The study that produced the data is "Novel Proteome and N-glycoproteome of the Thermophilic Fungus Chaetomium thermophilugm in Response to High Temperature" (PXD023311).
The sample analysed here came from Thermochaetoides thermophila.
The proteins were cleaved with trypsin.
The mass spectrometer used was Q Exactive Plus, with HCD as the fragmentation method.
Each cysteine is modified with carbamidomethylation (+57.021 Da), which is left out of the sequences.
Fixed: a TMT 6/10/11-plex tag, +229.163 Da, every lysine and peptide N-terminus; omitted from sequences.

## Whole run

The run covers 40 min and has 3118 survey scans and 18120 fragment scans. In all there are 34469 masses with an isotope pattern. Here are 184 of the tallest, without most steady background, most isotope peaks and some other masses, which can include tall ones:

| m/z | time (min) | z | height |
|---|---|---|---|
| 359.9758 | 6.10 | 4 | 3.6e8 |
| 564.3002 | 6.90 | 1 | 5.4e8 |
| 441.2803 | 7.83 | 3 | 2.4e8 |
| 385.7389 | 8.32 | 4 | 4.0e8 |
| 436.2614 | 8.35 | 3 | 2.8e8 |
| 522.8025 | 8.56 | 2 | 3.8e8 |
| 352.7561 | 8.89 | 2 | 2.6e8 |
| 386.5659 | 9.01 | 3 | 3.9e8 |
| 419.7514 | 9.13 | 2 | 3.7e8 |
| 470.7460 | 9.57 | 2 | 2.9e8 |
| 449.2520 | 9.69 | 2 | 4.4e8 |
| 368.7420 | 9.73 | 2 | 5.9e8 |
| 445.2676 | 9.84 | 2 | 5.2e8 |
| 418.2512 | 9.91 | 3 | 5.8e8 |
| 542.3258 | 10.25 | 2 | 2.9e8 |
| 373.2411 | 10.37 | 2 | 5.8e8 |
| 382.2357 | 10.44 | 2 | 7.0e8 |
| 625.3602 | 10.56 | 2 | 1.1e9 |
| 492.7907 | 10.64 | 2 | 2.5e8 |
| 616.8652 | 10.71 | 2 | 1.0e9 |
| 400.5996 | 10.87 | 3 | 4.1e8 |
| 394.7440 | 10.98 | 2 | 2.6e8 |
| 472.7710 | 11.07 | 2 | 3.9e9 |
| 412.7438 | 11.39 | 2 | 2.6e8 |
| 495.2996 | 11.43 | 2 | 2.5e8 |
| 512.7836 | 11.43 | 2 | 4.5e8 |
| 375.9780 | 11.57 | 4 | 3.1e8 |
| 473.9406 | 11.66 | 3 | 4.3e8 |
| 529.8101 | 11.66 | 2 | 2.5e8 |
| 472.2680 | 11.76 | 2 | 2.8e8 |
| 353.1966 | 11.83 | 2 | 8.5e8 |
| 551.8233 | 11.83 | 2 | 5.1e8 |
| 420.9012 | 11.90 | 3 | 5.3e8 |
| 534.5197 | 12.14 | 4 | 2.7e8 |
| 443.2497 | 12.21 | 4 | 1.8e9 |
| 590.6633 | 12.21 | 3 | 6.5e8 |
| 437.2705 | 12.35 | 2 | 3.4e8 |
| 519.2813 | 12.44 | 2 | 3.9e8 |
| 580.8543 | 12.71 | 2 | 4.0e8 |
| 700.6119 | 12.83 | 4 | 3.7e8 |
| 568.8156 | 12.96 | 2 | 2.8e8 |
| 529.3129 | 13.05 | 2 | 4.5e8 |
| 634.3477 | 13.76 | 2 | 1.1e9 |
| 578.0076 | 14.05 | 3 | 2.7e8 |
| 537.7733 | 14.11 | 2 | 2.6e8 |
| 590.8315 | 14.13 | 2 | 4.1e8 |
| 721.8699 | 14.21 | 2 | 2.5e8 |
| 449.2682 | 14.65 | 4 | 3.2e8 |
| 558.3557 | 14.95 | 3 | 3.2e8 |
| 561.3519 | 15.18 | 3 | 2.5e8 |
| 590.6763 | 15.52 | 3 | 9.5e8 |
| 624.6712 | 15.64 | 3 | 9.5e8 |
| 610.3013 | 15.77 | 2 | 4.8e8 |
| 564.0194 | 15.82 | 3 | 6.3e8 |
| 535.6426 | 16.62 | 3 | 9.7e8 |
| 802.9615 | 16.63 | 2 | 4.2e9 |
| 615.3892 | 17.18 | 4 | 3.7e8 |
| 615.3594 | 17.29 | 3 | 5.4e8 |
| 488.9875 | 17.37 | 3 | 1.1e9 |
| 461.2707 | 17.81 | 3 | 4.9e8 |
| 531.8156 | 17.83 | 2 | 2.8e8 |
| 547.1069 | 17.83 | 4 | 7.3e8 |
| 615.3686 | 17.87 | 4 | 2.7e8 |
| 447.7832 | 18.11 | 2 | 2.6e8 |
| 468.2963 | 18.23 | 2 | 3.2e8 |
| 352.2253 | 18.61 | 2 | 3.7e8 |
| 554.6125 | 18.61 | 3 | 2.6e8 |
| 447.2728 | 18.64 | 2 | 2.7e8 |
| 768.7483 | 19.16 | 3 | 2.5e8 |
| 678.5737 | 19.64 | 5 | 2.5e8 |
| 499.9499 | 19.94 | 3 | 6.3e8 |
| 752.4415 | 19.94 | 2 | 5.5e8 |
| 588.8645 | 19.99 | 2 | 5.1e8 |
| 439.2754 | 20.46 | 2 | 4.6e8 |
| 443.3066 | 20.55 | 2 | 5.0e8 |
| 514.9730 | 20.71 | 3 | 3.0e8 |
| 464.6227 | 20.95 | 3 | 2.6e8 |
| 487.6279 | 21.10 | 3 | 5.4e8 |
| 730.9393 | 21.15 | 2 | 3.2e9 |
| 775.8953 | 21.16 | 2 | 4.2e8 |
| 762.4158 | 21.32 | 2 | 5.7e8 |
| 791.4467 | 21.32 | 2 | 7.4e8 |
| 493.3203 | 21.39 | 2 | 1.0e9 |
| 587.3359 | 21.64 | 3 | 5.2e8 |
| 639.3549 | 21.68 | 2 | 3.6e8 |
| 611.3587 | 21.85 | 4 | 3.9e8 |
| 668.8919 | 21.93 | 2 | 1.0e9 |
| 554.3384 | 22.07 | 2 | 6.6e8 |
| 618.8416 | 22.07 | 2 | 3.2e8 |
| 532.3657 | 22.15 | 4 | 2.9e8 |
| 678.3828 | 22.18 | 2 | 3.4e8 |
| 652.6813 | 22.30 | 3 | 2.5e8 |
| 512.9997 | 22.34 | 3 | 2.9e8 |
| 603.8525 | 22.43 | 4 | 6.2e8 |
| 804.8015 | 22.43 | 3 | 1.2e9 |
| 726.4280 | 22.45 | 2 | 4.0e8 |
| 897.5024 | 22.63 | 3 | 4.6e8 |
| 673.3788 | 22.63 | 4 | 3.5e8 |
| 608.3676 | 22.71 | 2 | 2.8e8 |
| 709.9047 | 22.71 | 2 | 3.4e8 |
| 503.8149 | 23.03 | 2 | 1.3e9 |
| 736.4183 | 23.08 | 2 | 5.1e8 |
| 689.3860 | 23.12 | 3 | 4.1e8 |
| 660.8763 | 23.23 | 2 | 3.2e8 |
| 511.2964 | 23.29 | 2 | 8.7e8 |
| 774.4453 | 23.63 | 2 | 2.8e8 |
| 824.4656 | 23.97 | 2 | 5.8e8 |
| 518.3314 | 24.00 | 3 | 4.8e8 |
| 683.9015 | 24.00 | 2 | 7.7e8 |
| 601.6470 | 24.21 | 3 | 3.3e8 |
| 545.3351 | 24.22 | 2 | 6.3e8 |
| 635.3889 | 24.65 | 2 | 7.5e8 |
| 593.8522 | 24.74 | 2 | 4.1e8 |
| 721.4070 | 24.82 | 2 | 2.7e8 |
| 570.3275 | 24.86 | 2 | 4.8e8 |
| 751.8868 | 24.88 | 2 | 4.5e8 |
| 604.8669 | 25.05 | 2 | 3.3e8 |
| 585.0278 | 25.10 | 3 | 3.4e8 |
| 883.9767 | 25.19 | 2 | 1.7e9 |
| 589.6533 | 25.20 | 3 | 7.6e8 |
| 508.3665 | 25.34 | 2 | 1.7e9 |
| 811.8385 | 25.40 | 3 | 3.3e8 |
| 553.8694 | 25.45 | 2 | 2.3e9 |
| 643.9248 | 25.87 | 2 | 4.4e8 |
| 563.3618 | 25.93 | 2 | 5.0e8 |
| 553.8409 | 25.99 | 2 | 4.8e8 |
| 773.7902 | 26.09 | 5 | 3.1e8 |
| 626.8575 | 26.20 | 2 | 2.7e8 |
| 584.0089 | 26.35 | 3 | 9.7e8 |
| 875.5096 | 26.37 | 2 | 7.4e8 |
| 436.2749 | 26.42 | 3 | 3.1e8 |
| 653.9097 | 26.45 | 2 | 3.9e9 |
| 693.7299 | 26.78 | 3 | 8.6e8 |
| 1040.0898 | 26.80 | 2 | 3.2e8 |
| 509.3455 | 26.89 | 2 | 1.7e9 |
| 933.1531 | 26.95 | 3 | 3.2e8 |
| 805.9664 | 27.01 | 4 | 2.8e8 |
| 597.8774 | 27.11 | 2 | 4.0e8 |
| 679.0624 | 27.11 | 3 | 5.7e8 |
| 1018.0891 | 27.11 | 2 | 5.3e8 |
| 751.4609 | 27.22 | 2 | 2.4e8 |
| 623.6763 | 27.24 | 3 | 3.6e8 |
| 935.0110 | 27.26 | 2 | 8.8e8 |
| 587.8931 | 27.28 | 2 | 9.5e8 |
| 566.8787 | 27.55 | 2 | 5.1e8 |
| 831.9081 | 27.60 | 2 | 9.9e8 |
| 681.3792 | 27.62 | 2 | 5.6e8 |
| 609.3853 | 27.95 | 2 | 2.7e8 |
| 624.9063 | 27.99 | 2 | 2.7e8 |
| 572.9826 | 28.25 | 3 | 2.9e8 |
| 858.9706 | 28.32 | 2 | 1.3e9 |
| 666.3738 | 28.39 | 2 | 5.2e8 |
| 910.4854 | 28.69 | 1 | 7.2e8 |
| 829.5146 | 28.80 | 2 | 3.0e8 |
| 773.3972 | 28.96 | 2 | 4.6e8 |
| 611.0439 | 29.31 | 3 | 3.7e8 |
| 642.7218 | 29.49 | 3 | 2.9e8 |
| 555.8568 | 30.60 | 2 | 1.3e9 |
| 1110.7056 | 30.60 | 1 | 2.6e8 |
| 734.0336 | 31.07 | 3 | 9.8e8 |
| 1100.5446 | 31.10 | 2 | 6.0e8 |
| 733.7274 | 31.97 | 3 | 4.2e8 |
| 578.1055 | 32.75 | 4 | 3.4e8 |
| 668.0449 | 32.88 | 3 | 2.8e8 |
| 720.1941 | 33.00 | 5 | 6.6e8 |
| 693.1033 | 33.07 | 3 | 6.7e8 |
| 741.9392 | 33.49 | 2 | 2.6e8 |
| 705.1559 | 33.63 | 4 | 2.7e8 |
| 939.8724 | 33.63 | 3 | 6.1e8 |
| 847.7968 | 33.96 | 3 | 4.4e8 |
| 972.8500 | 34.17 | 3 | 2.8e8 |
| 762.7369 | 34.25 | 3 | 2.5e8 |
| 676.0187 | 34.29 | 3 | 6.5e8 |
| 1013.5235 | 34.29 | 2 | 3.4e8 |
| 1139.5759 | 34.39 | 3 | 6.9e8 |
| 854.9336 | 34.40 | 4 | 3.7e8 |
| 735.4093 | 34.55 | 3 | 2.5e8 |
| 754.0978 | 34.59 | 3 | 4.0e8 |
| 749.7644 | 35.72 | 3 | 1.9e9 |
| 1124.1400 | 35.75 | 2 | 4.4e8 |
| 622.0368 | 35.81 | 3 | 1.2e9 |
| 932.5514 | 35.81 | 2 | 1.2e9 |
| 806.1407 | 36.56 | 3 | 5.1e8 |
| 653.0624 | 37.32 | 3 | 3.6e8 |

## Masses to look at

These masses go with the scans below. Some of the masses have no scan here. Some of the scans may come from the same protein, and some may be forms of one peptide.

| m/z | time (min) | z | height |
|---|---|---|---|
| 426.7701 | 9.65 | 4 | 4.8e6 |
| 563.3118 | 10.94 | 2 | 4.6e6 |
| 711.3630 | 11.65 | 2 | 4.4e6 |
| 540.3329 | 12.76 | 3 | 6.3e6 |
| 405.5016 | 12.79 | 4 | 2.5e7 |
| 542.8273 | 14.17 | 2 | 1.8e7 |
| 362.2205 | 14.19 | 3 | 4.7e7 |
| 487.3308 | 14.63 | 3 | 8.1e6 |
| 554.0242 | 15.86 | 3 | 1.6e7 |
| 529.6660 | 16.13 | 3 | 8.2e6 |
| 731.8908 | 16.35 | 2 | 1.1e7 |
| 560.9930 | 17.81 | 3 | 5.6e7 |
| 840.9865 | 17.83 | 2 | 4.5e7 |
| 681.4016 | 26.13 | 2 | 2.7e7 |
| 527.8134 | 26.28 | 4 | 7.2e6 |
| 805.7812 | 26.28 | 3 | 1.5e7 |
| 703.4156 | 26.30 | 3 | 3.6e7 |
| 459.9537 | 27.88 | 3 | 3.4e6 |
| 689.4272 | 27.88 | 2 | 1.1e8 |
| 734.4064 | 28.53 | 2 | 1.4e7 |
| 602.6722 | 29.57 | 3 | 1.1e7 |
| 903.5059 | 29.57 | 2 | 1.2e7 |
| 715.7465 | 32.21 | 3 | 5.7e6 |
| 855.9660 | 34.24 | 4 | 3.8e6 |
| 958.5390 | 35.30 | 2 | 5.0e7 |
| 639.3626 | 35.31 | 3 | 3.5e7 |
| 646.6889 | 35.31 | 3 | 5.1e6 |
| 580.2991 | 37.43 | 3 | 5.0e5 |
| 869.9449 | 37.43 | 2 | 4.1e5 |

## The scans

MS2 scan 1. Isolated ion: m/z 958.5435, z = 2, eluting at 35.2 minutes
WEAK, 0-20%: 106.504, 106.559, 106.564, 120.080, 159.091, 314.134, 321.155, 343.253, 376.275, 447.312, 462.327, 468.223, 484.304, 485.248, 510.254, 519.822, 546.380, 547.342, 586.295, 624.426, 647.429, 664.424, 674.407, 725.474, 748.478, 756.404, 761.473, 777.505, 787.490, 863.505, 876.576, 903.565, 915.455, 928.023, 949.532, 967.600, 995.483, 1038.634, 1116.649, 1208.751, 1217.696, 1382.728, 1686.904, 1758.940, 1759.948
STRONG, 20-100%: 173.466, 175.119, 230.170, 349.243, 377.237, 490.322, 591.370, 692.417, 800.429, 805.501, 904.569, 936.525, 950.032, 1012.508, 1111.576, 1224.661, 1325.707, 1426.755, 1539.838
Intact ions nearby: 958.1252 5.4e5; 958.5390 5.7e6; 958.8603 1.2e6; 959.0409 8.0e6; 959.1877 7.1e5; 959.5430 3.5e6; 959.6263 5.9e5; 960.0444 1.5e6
Candidate peptides:
* FLTTLVPDTLTFYR 90%
Ion assignments: 904.569 [b6], 800.429 [y6], 1012.508 [y8], 805.501 [b5], 230.170 [cleaved tag], 377.237 [b1], 490.322 [b2], 692.417 [b4], 1426.755 [y12], 1325.707 [y11], 1111.576 [y9], 591.370 [b3], 1539.838 [y13], 349.243 [a1], 175.119 [y1], 1224.661 [y10], 950.032 [parent-NH3²⁺], 1116.649 [b8], 787.490 [b5-H2O], 949.532 [parent-H2O²⁺], 674.407 [b4-H2O], 462.327 [a2], 321.155 [y2-NH3], 777.505 [a5], 314.134 [int. PDT], 120.080 [F immonium], 995.483 [y8-NH3], 876.576 [a6], 468.223 [y3-NH3], 664.424 [a4], 915.455 [y7], 586.295 [y4], 485.248 [y3], 1217.696 [b9]

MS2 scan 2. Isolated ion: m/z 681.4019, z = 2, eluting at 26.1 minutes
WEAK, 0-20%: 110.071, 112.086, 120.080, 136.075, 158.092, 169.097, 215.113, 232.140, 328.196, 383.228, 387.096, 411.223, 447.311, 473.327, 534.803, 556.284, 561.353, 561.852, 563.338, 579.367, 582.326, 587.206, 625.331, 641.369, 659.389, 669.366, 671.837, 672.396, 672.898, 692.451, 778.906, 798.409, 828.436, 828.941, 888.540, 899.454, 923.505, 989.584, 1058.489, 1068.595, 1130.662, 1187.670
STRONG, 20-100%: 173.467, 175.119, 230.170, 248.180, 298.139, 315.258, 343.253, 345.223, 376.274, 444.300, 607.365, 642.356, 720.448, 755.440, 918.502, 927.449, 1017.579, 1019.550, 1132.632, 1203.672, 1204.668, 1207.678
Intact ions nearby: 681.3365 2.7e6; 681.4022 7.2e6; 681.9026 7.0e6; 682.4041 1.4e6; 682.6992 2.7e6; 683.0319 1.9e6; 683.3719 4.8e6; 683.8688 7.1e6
Candidate peptides:
* LTYLPAEIGR 99%
Ion assignments: 1019.550 [y9], 720.448 [b4], 230.170 [cleaved tag], 1017.579 [b7], 642.356 [y6], 607.365 [b3], 345.223 [y3], 343.253 [b1], 444.300 [b2], 918.502 [y8], 315.258 [a1], 175.119 [y1], 755.440 [y7], 298.139 [int. PAE], 888.540 [b6], 672.898 [parent-H2O²⁺+i], 672.396 [parent-H2O²⁺], 625.331 [y6-NH3], 579.367 [a3], 215.113 [y2-NH3], 692.451 [a4], 169.097 [int. PA], 411.223 [int. LPAE], 158.092 [y1-NH3], 136.075 [Y immonium], 1130.662 [b8], 989.584 [a7], 112.086 [R-NH3 immonium], 232.140 [y2], 328.196 [y3-NH3]

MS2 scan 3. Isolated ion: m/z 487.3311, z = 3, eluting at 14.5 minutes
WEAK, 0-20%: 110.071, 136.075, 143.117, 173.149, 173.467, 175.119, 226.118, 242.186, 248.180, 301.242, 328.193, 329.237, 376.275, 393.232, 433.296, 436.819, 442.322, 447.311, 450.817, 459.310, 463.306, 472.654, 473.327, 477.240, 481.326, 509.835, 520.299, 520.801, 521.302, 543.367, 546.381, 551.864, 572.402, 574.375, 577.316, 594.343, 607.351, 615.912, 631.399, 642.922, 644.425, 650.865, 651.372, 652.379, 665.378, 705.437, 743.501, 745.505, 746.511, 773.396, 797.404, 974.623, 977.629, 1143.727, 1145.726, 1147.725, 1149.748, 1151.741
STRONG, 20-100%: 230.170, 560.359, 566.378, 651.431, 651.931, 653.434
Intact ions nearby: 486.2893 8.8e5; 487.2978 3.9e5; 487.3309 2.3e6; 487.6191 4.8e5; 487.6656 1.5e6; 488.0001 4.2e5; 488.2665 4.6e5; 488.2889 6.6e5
Candidate peptides:
* VLTKPSK 99%
Ion assignments: 230.170 [cleaved tag], 560.359 [y3], 566.378 [y6²⁺], 376.275 [y1], 450.817 [b4²⁺], 329.237 [b1], 509.835 [y5²⁺], 301.242 [a1], 442.322 [b2], 459.310 [y4²⁺], 481.326 [parent-H2O³⁺], 463.306 [y2], 543.367 [b3]

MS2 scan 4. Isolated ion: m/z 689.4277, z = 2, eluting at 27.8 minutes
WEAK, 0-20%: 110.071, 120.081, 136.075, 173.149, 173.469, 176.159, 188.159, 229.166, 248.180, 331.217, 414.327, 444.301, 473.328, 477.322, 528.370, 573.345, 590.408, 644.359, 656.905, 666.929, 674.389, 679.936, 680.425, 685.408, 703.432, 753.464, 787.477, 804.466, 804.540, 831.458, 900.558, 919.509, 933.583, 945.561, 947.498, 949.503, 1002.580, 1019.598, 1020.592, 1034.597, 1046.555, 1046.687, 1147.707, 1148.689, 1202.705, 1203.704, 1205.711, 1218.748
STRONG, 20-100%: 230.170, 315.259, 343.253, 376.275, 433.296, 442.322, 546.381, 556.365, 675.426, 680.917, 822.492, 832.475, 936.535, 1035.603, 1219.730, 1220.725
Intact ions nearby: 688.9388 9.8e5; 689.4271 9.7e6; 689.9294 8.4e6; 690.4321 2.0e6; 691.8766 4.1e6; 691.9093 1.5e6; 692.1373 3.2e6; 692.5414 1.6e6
Candidate peptides:
* IVNFELGK 99%
Ion assignments: 230.170 [cleaved tag], 343.253 [b1], 1035.603 [y7], 936.535 [y6], 832.475 [b5], 315.259 [a1], 433.296 [y2], 442.322 [b2], 546.381 [y3], 680.917 [parent-NH3²⁺], 675.426 [y4], 376.275 [y1], 556.365 [b3], 822.492 [y5], 945.561 [b6], 703.432 [b4], 680.425 [parent-H2O²⁺], 120.081 [F immonium], 1002.580 [b7], 919.509 [y6-NH3], 414.327 [a2], 528.370 [a3]

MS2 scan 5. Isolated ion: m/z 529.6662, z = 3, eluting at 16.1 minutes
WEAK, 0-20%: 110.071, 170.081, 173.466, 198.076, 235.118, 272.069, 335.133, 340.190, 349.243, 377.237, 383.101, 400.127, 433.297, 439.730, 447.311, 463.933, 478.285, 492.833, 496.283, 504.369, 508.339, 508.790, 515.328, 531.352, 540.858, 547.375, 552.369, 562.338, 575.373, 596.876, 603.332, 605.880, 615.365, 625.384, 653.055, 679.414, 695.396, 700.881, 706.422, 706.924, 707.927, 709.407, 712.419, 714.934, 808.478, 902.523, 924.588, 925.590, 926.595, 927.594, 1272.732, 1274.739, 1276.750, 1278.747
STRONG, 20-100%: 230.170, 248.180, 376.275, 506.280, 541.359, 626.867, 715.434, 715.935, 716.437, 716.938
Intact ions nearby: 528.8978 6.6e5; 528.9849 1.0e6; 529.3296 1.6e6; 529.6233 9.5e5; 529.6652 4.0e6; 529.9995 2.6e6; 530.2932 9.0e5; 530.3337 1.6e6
Candidate peptides:
* FEPPKPGK 99%
Ion assignments: 541.359 [y6²⁺], 506.280 [b2], 230.170 [cleaved tag], 376.275 [y1], 377.237 [b1], 492.833 [y5²⁺], 605.880 [y7²⁺], 478.285 [a2], 596.876 [y7-H2O²⁺], 349.243 [a1], 433.297 [y2], 552.369 [int. PPK], 603.332 [b3]

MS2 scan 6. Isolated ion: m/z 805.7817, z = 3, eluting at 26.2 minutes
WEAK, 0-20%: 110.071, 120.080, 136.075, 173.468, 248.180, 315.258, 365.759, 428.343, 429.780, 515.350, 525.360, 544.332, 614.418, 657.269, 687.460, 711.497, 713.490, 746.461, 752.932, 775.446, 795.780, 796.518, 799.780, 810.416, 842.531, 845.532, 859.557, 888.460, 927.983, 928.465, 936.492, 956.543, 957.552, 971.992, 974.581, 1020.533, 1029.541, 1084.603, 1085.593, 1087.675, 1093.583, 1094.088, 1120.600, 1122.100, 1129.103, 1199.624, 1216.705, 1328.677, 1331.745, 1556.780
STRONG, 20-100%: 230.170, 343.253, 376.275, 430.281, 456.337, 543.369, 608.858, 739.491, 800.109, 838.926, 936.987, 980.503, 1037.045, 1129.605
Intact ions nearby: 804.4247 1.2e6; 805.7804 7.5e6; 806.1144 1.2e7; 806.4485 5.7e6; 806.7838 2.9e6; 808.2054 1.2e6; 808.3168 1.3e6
Candidate peptides:
* LLSPVGCQDEIDEVVRK 99%
Ion assignments: 936.987 [y14²⁺], 230.170 [cleaved tag], 980.503 [y15²⁺], 430.281 [y5²⁺], 543.369 [b3], 343.253 [b1], 456.337 [b2], 608.858 [y8²⁺], 1037.045 [y16²⁺], 838.926 [y12²⁺], 376.275 [y1], 800.109 [parent-NH3³⁺], 739.491 [b5], 315.258 [a1], 1199.624 [b9], 957.552 [y6-NH3], 974.581 [y6], 544.332 [y7²⁺], 614.418 [y3-NH3], 859.557 [y5], 796.518 [b6], 799.780 [parent-H2O³⁺], 956.543 [b7], 365.759 [y4²⁺], 1216.705 [y8], 888.460 [y13²⁺], 971.992 [y15-NH3²⁺], 1328.677 [b10], 525.360 [b3-H2O], 1556.780 [b12], 928.465 [y14-NH3²⁺], 515.350 [y2-NH3], 810.416 [y11²⁺], 1084.603 [b8], 1087.675 [y7], 428.343 [a2], 713.490 [y4-NH3], 1331.745 [y9], 1020.533 [b16²⁺], 842.531 [y5-NH3], 711.497 [a5], 927.983 [y14-H2O²⁺], 657.269 [int. PVGCQD]

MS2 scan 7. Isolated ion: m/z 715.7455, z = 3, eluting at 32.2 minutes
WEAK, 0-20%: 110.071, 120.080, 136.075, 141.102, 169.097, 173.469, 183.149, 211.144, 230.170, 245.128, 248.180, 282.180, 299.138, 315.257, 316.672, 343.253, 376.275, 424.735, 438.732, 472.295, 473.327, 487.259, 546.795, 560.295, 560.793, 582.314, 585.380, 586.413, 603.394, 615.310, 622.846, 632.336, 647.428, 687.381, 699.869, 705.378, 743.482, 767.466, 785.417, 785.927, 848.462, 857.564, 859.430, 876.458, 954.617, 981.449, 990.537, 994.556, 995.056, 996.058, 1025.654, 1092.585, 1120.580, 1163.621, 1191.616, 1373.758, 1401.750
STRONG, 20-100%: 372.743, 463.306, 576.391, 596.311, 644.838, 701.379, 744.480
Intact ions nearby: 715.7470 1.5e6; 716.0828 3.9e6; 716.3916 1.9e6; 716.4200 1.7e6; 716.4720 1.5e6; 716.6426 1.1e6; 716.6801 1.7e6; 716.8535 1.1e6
Candidate peptides:
* MRDPFPFAPIPALSK 99%
Ion assignments: 744.480 [y5], 596.311 [b8²⁺], 644.838 [b9²⁺], 463.306 [y2], 576.391 [y3], 701.379 [b10²⁺], 372.743 [y5²⁺], 560.793 [b7²⁺], 1191.616 [b8], 647.428 [y4], 954.617 [y7], 230.170 [cleaved tag], 376.275 [y1], 169.097 [int. AP], 1373.758 [a10], 1163.621 [a8], 487.259 [b6²⁺], 183.149 [int. PI-CO], 876.458 [b5], 632.336 [b3], 438.732 [b5²⁺], 859.430 [b5-NH3], 857.564 [y6], 1401.750 [b10], 141.102 [int. AP-CO], 1120.580 [b7], 316.672 [b3²⁺], 120.080 [F immonium], 211.144 [int. PI], 1092.585 [a7], 245.128 [int. PF], 1025.654 [y8], 848.462 [a5], 282.180 [int. API], 615.310 [b3-NH3], 785.417 [b12²⁺]

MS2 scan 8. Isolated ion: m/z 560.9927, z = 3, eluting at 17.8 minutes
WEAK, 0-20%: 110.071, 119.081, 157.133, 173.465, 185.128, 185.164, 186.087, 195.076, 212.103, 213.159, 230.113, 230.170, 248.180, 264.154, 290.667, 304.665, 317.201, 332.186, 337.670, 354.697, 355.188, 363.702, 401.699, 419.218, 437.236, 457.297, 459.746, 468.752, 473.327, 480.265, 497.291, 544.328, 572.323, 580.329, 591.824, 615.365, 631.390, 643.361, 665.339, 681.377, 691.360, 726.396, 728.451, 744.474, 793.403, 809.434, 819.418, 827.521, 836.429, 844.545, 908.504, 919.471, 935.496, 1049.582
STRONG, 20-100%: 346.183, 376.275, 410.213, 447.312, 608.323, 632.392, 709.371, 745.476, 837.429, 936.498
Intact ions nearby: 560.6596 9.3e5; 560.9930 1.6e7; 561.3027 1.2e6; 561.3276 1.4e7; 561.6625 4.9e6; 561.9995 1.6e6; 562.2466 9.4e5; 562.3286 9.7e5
Candidate peptides:
* SYQTQVLANAK 99%
Ion assignments: 837.429 [b5], 632.392 [y4], 608.323 [b3], 936.498 [b6], 376.275 [y1], 745.476 [y5], 447.312 [y2], 709.371 [b4], 480.265 [b2], 691.360 [b4-H2O], 615.365 [y4-NH3], 230.170 [cleaved tag], 544.328 [y3-NH3], 844.545 [y6], 230.113 [int. QT], 809.434 [a5], 728.451 [y5-NH3], 819.418 [b5-H2O], 212.103 [int. QT-H2O], 908.504 [a6], 1049.582 [b7], 186.087 [int. AN], 185.128 [int. LA], 580.329 [a3], 185.164 [int. VL-CO], 157.133 [int. LA-CO], 213.159 [int. VL], 919.471 [b6-NH3], 681.377 [a4], 317.201 [b1], 827.521 [y6-NH3]

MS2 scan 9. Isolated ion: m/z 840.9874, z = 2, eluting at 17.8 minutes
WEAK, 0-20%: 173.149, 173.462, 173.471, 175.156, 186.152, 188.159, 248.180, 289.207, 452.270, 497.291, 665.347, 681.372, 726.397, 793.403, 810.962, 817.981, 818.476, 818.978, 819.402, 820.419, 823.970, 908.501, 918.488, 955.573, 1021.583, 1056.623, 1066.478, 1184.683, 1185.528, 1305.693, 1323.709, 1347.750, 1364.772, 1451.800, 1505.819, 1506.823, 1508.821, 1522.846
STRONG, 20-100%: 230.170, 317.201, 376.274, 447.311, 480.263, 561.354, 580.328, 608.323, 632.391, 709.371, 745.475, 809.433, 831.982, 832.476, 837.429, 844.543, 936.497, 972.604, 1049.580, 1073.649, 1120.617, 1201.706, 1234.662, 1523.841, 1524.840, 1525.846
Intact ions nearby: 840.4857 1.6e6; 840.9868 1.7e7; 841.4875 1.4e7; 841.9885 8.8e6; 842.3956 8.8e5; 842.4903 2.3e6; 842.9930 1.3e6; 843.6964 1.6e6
The same neutral mass as scan 8, at another charge and at about the same time. Shared peaks include scan 8's b5, b6, b7, y1, y2, y4, y5 and y6.
Candidate peptides:
* SYQTQVLANAK 99%
Ion assignments: 230.170 [cleaved tag], 936.497 [b6], 837.429 [b5], 745.475 [y5], 832.476 [parent-NH3²⁺], 632.391 [y4], 608.323 [b3], 561.354 [y3], 1049.580 [b7], 376.274 [y1], 844.543 [y6], 317.201 [b1], 1073.649 [y8], 447.311 [y2], 1120.617 [b8], 480.263 [b2], 709.371 [b4], 972.604 [y7], 831.982 [parent-H2O²⁺], 1201.706 [y9], 1234.662 [b9], 580.328 [a3], 809.433 [a5], 1305.693 [b10], 1364.772 [y10], 908.501 [a6], 452.270 [a2], 289.207 [a1], 955.573 [y7-NH3], 681.372 [a4], 1184.683 [y9-NH3], 918.488 [b6-H2O], 1021.583 [a7], 1347.750 [y10-NH3], 1056.623 [y8-NH3]

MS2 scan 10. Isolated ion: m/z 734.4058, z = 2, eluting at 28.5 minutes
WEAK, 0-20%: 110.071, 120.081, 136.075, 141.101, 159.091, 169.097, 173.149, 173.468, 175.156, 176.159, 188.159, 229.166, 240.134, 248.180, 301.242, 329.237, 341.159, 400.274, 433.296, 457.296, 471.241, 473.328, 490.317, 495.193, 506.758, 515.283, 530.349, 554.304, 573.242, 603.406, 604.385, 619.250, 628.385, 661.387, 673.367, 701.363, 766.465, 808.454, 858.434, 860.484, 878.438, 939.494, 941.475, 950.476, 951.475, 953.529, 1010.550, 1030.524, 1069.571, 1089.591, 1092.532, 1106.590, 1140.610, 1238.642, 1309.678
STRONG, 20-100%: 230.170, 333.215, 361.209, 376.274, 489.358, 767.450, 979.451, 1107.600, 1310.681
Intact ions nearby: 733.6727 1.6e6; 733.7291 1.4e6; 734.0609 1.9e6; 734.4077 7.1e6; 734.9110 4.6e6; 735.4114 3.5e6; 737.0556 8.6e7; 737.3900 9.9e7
Candidate peptides:
* MPGWYDIK 99%
Ion assignments: 1107.600 [y7], 230.170 [cleaved tag], 361.209 [b1], 489.358 [y2], 333.215 [a1], 376.274 [y1], 979.451 [b6], 767.450 [y4], 604.385 [y3], 1010.550 [y6], 159.091 [W immonium], 554.304 [y7²⁺], 619.250 [int. PGWYD], 953.529 [y5], 673.367 [a4], 701.363 [b4], 515.283 [b3], 341.159 [int. PGW], 136.075 [Y immonium], 1092.532 [b7], 1089.591 [y7-H2O]

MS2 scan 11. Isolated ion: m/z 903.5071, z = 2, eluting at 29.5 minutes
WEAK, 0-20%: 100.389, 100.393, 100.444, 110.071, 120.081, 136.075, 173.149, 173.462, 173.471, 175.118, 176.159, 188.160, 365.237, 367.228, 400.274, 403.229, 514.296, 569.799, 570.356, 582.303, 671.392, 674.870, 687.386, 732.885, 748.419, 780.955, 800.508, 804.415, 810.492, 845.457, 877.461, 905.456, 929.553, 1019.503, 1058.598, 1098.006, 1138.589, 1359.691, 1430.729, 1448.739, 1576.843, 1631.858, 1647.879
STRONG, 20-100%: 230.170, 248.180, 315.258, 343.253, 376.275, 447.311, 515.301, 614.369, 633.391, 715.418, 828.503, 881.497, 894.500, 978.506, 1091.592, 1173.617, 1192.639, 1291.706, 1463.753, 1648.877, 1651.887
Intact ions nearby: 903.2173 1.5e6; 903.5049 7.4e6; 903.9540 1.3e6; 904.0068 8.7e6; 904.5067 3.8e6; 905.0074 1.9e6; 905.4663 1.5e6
Candidate peptides:
* LGDVTLTEDWAK 99%
Ion assignments: 230.170 [cleaved tag], 515.301 [b3], 633.391 [y3], 1173.617 [b9], 376.275 [y1], 1291.706 [y9], 978.506 [y6], 715.418 [b5], 343.253 [b1], 614.369 [b4], 447.311 [y2], 894.500 [parent-H2O²⁺], 1192.639 [y8], 828.503 [b6], 1091.592 [y7], 1463.753 [y11], 315.258 [a1], 748.419 [y4], 877.461 [y5], 1058.598 [b8], 929.553 [b7], 1359.691 [b10], 1430.729 [b11], 400.274 [b2], 800.508 [a6], 810.492 [b6-H2O]

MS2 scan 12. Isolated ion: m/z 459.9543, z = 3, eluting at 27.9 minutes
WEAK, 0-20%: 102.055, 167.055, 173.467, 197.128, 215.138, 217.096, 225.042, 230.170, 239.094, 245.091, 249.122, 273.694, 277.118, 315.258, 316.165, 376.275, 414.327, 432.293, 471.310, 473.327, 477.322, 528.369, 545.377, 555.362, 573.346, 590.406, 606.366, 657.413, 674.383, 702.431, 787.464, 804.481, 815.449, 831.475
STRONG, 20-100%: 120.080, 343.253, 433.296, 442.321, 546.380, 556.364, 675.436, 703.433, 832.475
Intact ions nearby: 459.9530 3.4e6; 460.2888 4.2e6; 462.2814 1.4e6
Same neutral mass as scan 4, at another charge and at about the same time. Shared peaks include that scan's b1, b2, b3, b4, b5, y1, y2 and y3.
Candidate peptides:
* IVNFELGK 99%
Ion assignments: 433.296 [y2], 556.364 [b3], 546.380 [y3], 120.080 [F immonium], 703.433 [b4], 832.475 [b5], 343.253 [b1], 442.321 [b2], 675.436 [a4], 376.275 [y1], 230.170 [cleaved tag], 804.481 [y5-H2O], 315.258 [a1], 102.055 [E immonium], 657.413 [y4-H2O], 528.369 [a3], 277.118 [int. FE], 815.449 [b5-NH3], 249.122 [int. FE-CO], 414.327 [a2], 273.694 [y3²⁺]

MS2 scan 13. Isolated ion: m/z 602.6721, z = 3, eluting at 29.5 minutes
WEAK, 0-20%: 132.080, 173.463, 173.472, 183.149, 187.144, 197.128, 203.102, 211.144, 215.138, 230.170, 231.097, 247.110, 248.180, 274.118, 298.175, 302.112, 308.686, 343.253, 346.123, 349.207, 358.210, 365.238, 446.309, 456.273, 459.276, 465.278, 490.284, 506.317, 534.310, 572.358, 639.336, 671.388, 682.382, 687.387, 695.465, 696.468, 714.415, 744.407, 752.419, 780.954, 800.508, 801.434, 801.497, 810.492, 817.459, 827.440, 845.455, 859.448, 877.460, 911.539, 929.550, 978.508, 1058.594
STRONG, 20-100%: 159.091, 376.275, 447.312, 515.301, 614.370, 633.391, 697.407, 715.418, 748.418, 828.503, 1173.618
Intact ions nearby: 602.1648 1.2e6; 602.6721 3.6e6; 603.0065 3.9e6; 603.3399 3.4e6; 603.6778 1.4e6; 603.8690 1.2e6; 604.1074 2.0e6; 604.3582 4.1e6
The same neutral mass as scan 11, at another charge and at about the same time. Shared peaks include that scan's b8, b9, y1, y2, y3, y4, y5 and y6.
Candidate peptides:
* LGDVTLTEDWAK 99%
Ion assignments: 447.312 [y2], 715.418 [b5], 376.275 [y1], 159.091 [W immonium], 633.391 [y3], 614.370 [b4], 1173.618 [b9], 748.418 [y4], 515.301 [b3], 697.407 [b5-H2O], 828.503 [b6], 230.170 [cleaved tag], 877.460 [y5], 929.550 [b7], 911.539 [b7-H2O], 978.508 [y6], 346.123 [int. TED], 231.097 [int. TE], 810.492 [b6-H2O], 800.508 [a6], 308.686 [y3-NH3²⁺], 1058.594 [b8], 274.118 [int. DW-CO], 859.448 [y5-H2O], 197.128 [int. TL-H2O], 203.102 [int. TE-CO], 343.253 [b1], 187.144 [int. TL-CO], 215.138 [int. TL], 302.112 [int. DW]

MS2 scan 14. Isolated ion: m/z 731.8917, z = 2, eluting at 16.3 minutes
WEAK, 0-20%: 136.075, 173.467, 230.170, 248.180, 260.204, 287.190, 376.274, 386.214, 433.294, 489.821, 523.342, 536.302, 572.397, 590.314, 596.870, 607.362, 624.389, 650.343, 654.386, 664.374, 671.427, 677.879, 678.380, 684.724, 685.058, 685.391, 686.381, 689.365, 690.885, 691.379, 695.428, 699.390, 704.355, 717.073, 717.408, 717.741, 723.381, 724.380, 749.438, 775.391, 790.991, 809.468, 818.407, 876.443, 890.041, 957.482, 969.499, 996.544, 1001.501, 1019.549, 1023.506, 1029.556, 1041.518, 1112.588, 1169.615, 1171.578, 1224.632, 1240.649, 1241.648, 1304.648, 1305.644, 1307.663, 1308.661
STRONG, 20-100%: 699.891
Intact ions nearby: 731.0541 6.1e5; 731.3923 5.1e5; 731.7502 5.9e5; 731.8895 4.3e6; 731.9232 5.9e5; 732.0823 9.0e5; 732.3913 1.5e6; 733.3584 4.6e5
Candidate peptides:
* GM(ox)GYNATFK 90%
Ion assignments: 699.891 [parent-CH4SO²⁺], 230.170 [cleaved tag], 376.274 [y1], 1029.556 [y7], 523.342 [y2], 624.389 [y3], 704.355 [b5-CH4SO], 695.428 [y4], 876.443 [b7-CH4SO], 809.468 [y5], 723.381 [parent-NH3²⁺], 1023.506 [b8-CH4SO], 1112.588 [y8-CH4SO], 775.391 [b6-CH4SO], 287.190 [b1], 590.314 [b4-CH4SO], 136.075 [Y immonium], 607.362 [y3-NH3]

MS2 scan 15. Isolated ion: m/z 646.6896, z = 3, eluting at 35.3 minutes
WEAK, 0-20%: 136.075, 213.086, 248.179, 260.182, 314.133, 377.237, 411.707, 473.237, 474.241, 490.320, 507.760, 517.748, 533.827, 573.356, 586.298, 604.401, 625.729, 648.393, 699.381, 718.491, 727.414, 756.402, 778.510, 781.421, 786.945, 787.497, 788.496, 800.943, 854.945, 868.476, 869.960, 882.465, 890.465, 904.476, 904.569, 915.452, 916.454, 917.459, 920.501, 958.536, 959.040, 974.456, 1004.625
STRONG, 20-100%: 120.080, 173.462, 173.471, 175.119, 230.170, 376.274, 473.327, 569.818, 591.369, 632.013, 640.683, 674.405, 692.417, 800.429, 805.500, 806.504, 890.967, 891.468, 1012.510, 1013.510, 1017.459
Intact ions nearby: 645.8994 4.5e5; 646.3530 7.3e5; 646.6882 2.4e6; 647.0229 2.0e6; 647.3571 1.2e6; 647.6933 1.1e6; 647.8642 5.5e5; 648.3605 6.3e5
Compared with scan 1, the neutral mass is about 21.97 Da heavier. Shared peaks include that scan's b2, b3, b4, b5, b6, y1, y4 and y6.
Candidate peptides:
* FLTTLVPDTLTFYR, carrying a sodium ion in place of a proton (+21.982 Da) at an undetermined site 90%
Ion assignments: 692.417 [b4], 800.429 [y6], 175.119 [y1], 806.504 [b5+i], 805.500 [b5], 230.170 [cleaved tag], 1017.459 [y8-NH3], 674.405 [b4-H2O], 591.369 [b3], 640.683 [parent-H2O³⁺], 120.080 [F immonium], 904.569 [b6], 490.320 [b2], 377.237 [b1], 136.075 [Y immonium], 586.298 [y4], 781.421 [y13²⁺], 699.381 [y5], 517.748 [y8²⁺], 787.497 [b5-H2O], 573.356 [b3-H2O]

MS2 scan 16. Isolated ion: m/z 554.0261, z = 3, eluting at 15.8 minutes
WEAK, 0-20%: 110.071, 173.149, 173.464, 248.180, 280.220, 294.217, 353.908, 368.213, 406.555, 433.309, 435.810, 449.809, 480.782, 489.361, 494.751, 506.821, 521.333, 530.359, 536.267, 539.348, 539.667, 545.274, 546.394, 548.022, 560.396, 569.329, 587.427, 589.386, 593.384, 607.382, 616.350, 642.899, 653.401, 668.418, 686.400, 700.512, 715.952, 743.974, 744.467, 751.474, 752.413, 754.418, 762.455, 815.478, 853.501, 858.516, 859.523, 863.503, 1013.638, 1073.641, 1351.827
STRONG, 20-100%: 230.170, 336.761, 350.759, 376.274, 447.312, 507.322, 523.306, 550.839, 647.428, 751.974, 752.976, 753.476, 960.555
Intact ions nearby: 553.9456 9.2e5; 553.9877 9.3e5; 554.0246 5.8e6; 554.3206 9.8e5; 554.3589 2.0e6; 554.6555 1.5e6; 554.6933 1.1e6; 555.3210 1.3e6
Candidate peptides:
* KIPTDSIAK 99%
Ion assignments: 507.322 [b5²⁺], 647.428 [y4], 960.555 [y7], 447.312 [y2], 350.759 [b2²⁺], 230.170 [cleaved tag], 376.274 [y1], 550.839 [b6²⁺], 294.217 [b1²⁺], 548.022 [parent-H2O³⁺], 762.455 [y5], 587.427 [b1], 607.382 [b7²⁺], 642.899 [b8²⁺], 560.396 [y3], 700.512 [b2], 863.503 [y6], 449.809 [b4²⁺], 1013.638 [b5], 480.782 [y7²⁺], 1073.641 [y8]

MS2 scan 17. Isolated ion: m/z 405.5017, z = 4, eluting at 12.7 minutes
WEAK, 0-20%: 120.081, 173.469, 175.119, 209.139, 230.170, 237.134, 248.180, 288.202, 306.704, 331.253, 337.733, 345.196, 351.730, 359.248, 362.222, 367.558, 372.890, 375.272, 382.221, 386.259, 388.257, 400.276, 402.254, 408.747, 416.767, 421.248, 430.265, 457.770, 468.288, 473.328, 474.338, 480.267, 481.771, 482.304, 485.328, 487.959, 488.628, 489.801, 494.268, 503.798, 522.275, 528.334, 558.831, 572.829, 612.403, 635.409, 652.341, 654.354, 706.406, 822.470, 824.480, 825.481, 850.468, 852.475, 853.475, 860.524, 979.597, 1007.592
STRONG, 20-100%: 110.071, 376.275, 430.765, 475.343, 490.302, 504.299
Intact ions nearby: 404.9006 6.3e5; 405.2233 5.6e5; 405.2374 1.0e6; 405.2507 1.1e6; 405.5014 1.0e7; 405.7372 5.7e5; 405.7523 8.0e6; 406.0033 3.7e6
Candidate peptides:
* DKTGFHVK 99%
Ion assignments: 504.299 [b5²⁺], 110.071 [H immonium], 376.275 [y1], 475.343 [y2], 430.765 [b4²⁺], 230.170 [cleaved tag], 572.829 [b6²⁺], 120.081 [F immonium], 306.704 [y3²⁺], 612.403 [y3], 402.254 [b3²⁺], 345.196 [b1], 209.139 [int. HV-CO], 408.747 [y5²⁺], 382.221 [b6³⁺], 351.730 [b2²⁺], 237.134 [int. HV], 1007.592 [b5], 860.524 [b4], 979.597 [a5], 359.248 [y1-NH3]

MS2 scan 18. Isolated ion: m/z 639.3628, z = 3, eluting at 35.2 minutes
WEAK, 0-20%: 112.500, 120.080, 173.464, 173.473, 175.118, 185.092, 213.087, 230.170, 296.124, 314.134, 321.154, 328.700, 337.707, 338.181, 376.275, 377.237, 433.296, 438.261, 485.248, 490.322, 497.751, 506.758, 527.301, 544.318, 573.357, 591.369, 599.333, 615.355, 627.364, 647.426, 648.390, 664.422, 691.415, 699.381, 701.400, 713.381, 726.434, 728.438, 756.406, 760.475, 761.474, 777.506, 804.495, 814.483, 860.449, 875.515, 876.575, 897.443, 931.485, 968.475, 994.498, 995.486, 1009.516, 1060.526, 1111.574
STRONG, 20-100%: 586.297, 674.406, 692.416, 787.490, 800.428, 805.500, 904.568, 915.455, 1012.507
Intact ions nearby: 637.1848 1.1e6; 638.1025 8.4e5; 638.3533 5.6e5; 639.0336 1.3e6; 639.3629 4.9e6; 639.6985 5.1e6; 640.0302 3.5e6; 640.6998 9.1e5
Same neutral mass as scan 1, in a different charge state and at about the same time. Shared peaks include scan 1's b6, y1, y3, y4, y6, y7, y8 and y9.
Candidate peptides:
* FLTTLVPDTLTFYR 99%
Ion assignments: 1012.507 [y8], 692.416 [b4], 805.500 [b5], 800.428 [y6], 674.406 [b4-H2O], 915.455 [y7], 787.490 [b5-H2O], 586.297 [y4], 904.568 [b6], 213.087 [int. PD], 777.506 [a5], 699.381 [y5], 591.369 [b3], 120.080 [F immonium], 314.134 [int. PDT], 506.758 [y8²⁺], 490.322 [b2], 175.118 [y1], 377.237 [b1], 485.248 [y3], 185.092 [int. PD-CO], 994.498 [y8-H2O], 573.357 [b3-H2O], 230.170 [cleaved tag], 497.751 [y8-H2O²⁺], 897.443 [y7-H2O], 296.124 [int. PDT-H2O], 995.486 [y8-NH3], 664.422 [a4], 876.575 [a6], 321.154 [y2-NH3], 338.181 [y2], 1111.574 [y9]

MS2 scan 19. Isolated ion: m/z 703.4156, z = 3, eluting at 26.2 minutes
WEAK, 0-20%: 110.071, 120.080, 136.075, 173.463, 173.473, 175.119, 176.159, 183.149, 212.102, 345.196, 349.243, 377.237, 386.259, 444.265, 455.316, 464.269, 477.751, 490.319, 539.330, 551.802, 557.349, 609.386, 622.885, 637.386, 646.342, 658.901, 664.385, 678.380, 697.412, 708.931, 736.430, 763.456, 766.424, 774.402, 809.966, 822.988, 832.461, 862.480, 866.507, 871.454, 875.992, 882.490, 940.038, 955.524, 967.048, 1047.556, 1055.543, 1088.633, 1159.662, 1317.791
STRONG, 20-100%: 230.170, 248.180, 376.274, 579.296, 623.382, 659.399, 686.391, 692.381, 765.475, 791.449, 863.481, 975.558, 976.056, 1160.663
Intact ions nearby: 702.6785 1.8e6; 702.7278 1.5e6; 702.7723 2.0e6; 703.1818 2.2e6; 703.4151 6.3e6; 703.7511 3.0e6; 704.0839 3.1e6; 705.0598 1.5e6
Candidate peptides:
* FSDLVPKPEFNK 99%
Ion assignments: 659.399 [y7²⁺], 863.481 [y5], 230.170 [cleaved tag], 791.449 [b5], 579.296 [b3], 623.382 [b7²⁺], 692.381 [b4], 376.274 [y1], 765.475 [y9²⁺], 1317.791 [y7], 637.386 [y3], 866.507 [y11²⁺], 736.430 [b9²⁺], 708.931 [y8²⁺], 697.412 [parent-H2O³⁺], 377.237 [b1], 120.080 [F immonium], 490.319 [y2], 455.316 [int. PK], 763.456 [a5], 809.966 [b10²⁺], 349.243 [a1], 464.269 [b2], 664.385 [a4], 822.988 [y10²⁺], 766.424 [y4]

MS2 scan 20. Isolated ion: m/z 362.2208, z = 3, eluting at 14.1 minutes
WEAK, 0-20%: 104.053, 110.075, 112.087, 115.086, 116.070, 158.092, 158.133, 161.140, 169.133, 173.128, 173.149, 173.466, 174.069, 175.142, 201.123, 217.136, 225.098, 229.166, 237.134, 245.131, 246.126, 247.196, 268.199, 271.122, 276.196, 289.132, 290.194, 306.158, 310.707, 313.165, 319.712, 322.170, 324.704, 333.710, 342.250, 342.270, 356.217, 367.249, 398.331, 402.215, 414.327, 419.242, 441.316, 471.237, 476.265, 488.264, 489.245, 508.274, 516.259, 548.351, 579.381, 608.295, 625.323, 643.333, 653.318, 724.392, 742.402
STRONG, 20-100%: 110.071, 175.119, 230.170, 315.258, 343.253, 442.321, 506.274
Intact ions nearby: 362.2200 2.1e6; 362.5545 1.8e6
Candidate peptides:
* IVHSIMR 99%
Ion assignments: 110.071 [H immonium], 343.253 [b1], 442.321 [b2], 506.274 [y4], 315.258 [a1], 230.170 [cleaved tag], 175.119 [y1], 289.132 [y2-NH3], 306.158 [y2], 419.242 [y3], 173.128 [int. SI-CO], 414.327 [a2], 356.217 [parent-H2O³⁺], 158.092 [y1-NH3], 643.333 [y5], 201.123 [int. SI], 290.194 [b3²⁺], 313.165 [y5-H2O²⁺], 625.323 [y5-H2O], 104.053 [M immonium], 322.170 [y5²⁺], 488.264 [y4-H2O], 333.710 [b4²⁺], 225.098 [int. HS], 324.704 [b4-H2O²⁺], 217.136 [int. IM-CO], 742.402 [y6], 112.087 [R-NH3 immonium], 579.381 [b3], 489.245 [y4-NH3], 237.134 [int. VH], 402.215 [y3-NH3], 724.392 [y6-H2O], 245.131 [int. IM]

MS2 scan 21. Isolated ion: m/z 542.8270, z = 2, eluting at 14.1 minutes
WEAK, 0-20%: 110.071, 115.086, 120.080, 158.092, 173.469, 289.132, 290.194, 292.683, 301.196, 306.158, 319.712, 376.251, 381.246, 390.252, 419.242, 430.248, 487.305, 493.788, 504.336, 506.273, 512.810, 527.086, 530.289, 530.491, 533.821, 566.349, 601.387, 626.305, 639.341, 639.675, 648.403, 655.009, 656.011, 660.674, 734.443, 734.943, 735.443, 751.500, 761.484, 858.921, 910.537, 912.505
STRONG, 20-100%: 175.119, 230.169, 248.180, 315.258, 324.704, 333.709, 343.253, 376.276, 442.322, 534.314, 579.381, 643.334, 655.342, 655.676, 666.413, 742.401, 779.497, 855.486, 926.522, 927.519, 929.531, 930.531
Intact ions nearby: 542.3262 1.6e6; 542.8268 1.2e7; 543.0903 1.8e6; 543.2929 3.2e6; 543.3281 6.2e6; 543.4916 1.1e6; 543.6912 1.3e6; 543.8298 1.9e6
Same neutral mass as scan 20, at another charge and at about the same time. Recurring here: that scan's b3, b4²⁺, y1, y2, y3, y4, y5 and y6.
Candidate peptides:
* IVHSIMR 99%
Ion assignments: 230.169 [cleaved tag], 175.119 [y1], 742.401 [y6], 333.709 [b4²⁺], 343.253 [b1], 666.413 [b4], 643.334 [y5], 324.704 [b4-H2O²⁺], 442.322 [b2], 534.314 [parent-NH3²⁺], 315.258 [a1], 579.381 [b3], 779.497 [b5], 910.537 [b6], 390.252 [b5²⁺], 289.132 [y2-NH3], 533.821 [parent-H2O²⁺], 506.273 [y4], 761.484 [b5-H2O], 381.246 [b5-H2O²⁺], 648.403 [b4-H2O], 158.092 [y1-NH3], 306.158 [y2], 110.071 [H immonium], 751.500 [a5], 626.305 [y5-NH3], 419.242 [y3]

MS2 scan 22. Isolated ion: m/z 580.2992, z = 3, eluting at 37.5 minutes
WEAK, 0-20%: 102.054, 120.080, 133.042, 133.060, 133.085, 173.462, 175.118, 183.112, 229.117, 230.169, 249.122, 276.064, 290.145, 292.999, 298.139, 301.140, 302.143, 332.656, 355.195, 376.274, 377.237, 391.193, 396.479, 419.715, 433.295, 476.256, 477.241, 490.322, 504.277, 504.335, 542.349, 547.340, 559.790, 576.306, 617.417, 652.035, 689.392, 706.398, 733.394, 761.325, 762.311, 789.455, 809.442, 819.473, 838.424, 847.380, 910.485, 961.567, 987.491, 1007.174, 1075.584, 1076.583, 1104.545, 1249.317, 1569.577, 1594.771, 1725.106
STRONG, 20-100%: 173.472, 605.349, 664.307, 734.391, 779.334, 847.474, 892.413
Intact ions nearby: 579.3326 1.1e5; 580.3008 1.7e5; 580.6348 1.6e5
Candidate peptides:
* FLDELLDCLTDR 99%
Ion assignments: 734.391 [b4], 779.334 [y6], 847.474 [b5], 664.307 [y5], 605.349 [b3], 892.413 [y7], 391.193 [y3], 504.277 [y4], 175.118 [y1], 120.080 [F immonium], 706.398 [a4], 490.322 [b2], 377.237 [b1], 761.325 [y6-H2O], 1076.583 [b7+i], 229.117 [int. LD], 102.054 [E immonium], 1075.584 [b7], 230.169 [cleaved tag], 290.145 [y2], 332.656 [y5²⁺], 133.042 [C(cam) immonium], 276.064 [int. DC], 987.491 [y8-H2O], 762.311 [y6-NH3]

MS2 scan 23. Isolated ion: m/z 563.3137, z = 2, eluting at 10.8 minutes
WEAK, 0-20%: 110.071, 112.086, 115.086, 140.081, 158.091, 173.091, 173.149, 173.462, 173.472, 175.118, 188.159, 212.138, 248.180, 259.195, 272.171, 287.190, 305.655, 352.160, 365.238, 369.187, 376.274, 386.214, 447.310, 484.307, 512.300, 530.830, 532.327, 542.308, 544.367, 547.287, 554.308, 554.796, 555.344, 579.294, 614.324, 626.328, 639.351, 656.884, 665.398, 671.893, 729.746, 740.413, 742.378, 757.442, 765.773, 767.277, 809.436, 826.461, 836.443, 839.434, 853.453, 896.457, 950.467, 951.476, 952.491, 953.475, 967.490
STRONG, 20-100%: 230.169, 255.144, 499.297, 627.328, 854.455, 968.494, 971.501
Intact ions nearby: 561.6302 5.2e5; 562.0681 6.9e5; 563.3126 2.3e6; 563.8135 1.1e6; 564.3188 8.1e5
Candidate peptides:
* GPQDLNPR 99%
Ion assignments: 627.328 [b4], 499.297 [y4], 854.455 [b6], 255.144 [y2-NH3], 230.169 [cleaved tag], 272.171 [y2], 839.434 [y7], 175.118 [y1], 740.413 [b5], 287.190 [b1], 826.461 [a6], 369.187 [y3-NH3], 554.796 [parent-NH3²⁺], 512.300 [b3], 112.086 [R-NH3 immonium], 554.308 [parent-H2O²⁺], 158.091 [y1-NH3], 614.324 [y5], 259.195 [a1], 484.307 [a3], 386.214 [y3], 836.443 [b6-H2O], 742.378 [y6]

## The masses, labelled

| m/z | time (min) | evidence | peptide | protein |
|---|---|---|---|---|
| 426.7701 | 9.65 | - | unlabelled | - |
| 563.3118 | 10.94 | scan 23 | GPQDLNPR | Serine-threonine protein kinase-like protein (G0SFP5) |
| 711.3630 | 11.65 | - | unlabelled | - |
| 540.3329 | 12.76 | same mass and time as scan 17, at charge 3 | DKTGFHVK | Phosphoacetylglucosamine mutase (G0SDR9) |
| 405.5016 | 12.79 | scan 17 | DKTGFHVK | Phosphoacetylglucosamine mutase (G0SDR9) |
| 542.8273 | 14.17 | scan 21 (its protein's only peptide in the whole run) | IVHSIMR | Eukaryotic translation initiation factor 2 subunit alpha (G0S597) (rests on one peptide) |
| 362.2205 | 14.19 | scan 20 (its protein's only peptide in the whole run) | IVHSIMR | Eukaryotic translation initiation factor 2 subunit alpha (G0S597) (rests on one peptide) |
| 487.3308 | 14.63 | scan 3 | VLTKPSK | Serine-threonine protein kinase-like protein (G0SFP5) |
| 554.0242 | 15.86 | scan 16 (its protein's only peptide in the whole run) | KIPTDSIAK | Serine/threonine-protein kinase-like protein (G0SC09) (rests on one peptide) |
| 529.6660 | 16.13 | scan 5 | FEPPKPGK | TRAM, LAG1 and CLN8 domain-containing protein (G0RZK4) |
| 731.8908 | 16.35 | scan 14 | GM(ox)GYNATFK | Acyl-protein thioesterase 1 (G0S154) |
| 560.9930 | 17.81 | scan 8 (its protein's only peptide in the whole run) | SYQTQVLANAK | Serine hydroxymethyltransferase (G0S9T2) (rests on one peptide) |
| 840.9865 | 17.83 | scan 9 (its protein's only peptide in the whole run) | SYQTQVLANAK | Serine hydroxymethyltransferase (G0S9T2) (rests on one peptide) |
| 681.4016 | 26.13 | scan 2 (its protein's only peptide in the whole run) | LTYLPAEIGR | CCR4-Not complex 3'-5'-exoribonuclease subunit Ccr4 (G0SH31) (rests on one peptide) |
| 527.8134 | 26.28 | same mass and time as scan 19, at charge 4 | FSDLVPKPEFNK | Acyl-protein thioesterase 1 (G0S154) |
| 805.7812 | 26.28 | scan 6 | LLSPVGCQDEIDEVVRK | Phosphoacetylglucosamine mutase (G0SDR9) |
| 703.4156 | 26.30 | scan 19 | FSDLVPKPEFNK | Acyl-protein thioesterase 1 (G0S154) |
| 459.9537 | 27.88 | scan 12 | IVNFELGK | Acyl-protein thioesterase 1 (G0S154) |
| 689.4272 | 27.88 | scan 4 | IVNFELGK | Acyl-protein thioesterase 1 (G0S154) |
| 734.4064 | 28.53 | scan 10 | MPGWYDIK | Acyl-protein thioesterase 1 (G0S154) |
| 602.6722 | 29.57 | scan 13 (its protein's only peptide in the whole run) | LGDVTLTEDWAK | Putative suppressor of profilin protein (G0S7K3) (rests on one peptide) |
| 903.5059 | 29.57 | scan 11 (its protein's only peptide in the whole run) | LGDVTLTEDWAK | Putative suppressor of profilin protein (G0S7K3) (rests on one peptide) |
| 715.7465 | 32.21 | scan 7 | MRDPFPFAPIPALSK | TRAM, LAG1 and CLN8 domain-containing protein (G0RZK4) |
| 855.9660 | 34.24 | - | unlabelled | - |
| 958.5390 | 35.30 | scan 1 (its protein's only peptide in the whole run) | FLTTLVPDTLTFYR | Ribosomal protein L9 domain-containing protein (G0S0J9) (rests on one peptide) |
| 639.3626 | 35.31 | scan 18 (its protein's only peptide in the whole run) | FLTTLVPDTLTFYR | Ribosomal protein L9 domain-containing protein (G0S0J9) (rests on one peptide) |
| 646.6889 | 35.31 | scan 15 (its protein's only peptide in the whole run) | FLTTLVPDTLTFYR and a sodium ion in place of a proton (+21.982 Da), position not fixed by the fragments | Ribosomal protein L9 domain-containing protein (G0S0J9) (rests on one peptide) |
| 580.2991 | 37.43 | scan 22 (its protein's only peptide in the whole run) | FLDELLDCLTDR | LAA1-like C-terminal TPR repeats domain-containing protein (G0S6W2) (rests on one peptide) |
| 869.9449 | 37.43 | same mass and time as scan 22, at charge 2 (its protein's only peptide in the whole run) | FLDELLDCLTDR | LAA1-like C-terminal TPR repeats domain-containing protein (G0S6W2) (rests on one peptide) |

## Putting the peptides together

- Scans 3 and 23: 2 peptides of Serine-threonine protein kinase-like protein (CTHT_0071600, G0SFP5, Chaetomium thermophilum). These scans cover residues 335-342 and 391-397 of its 1016 residues.
- Scans 4, 10, 12, 14 and 19: 4 peptides of Acyl-protein thioesterase 1 (CTHT_0012390, G0S154, Chaetomium thermophilum). These scans cover residues 72-79, 160-171, 185-192 and 200-208 of its 245 residues.
- Scans 5 and 7: 2 peptides of TRAM, LAG1 and CLN8 domain-containing protein (CTHT_0003270, G0RZK4, Chaetomium thermophilum). These scans cover residues 1-15 and 303-310 of its 352 residues.
- Scans 6 and 17: 2 peptides of Phosphoacetylglucosamine mutase (CTHT_0052760, G0SDR9, Chaetomium thermophilum). These scans cover residues 237-244 and 483-499 of its 618 residues.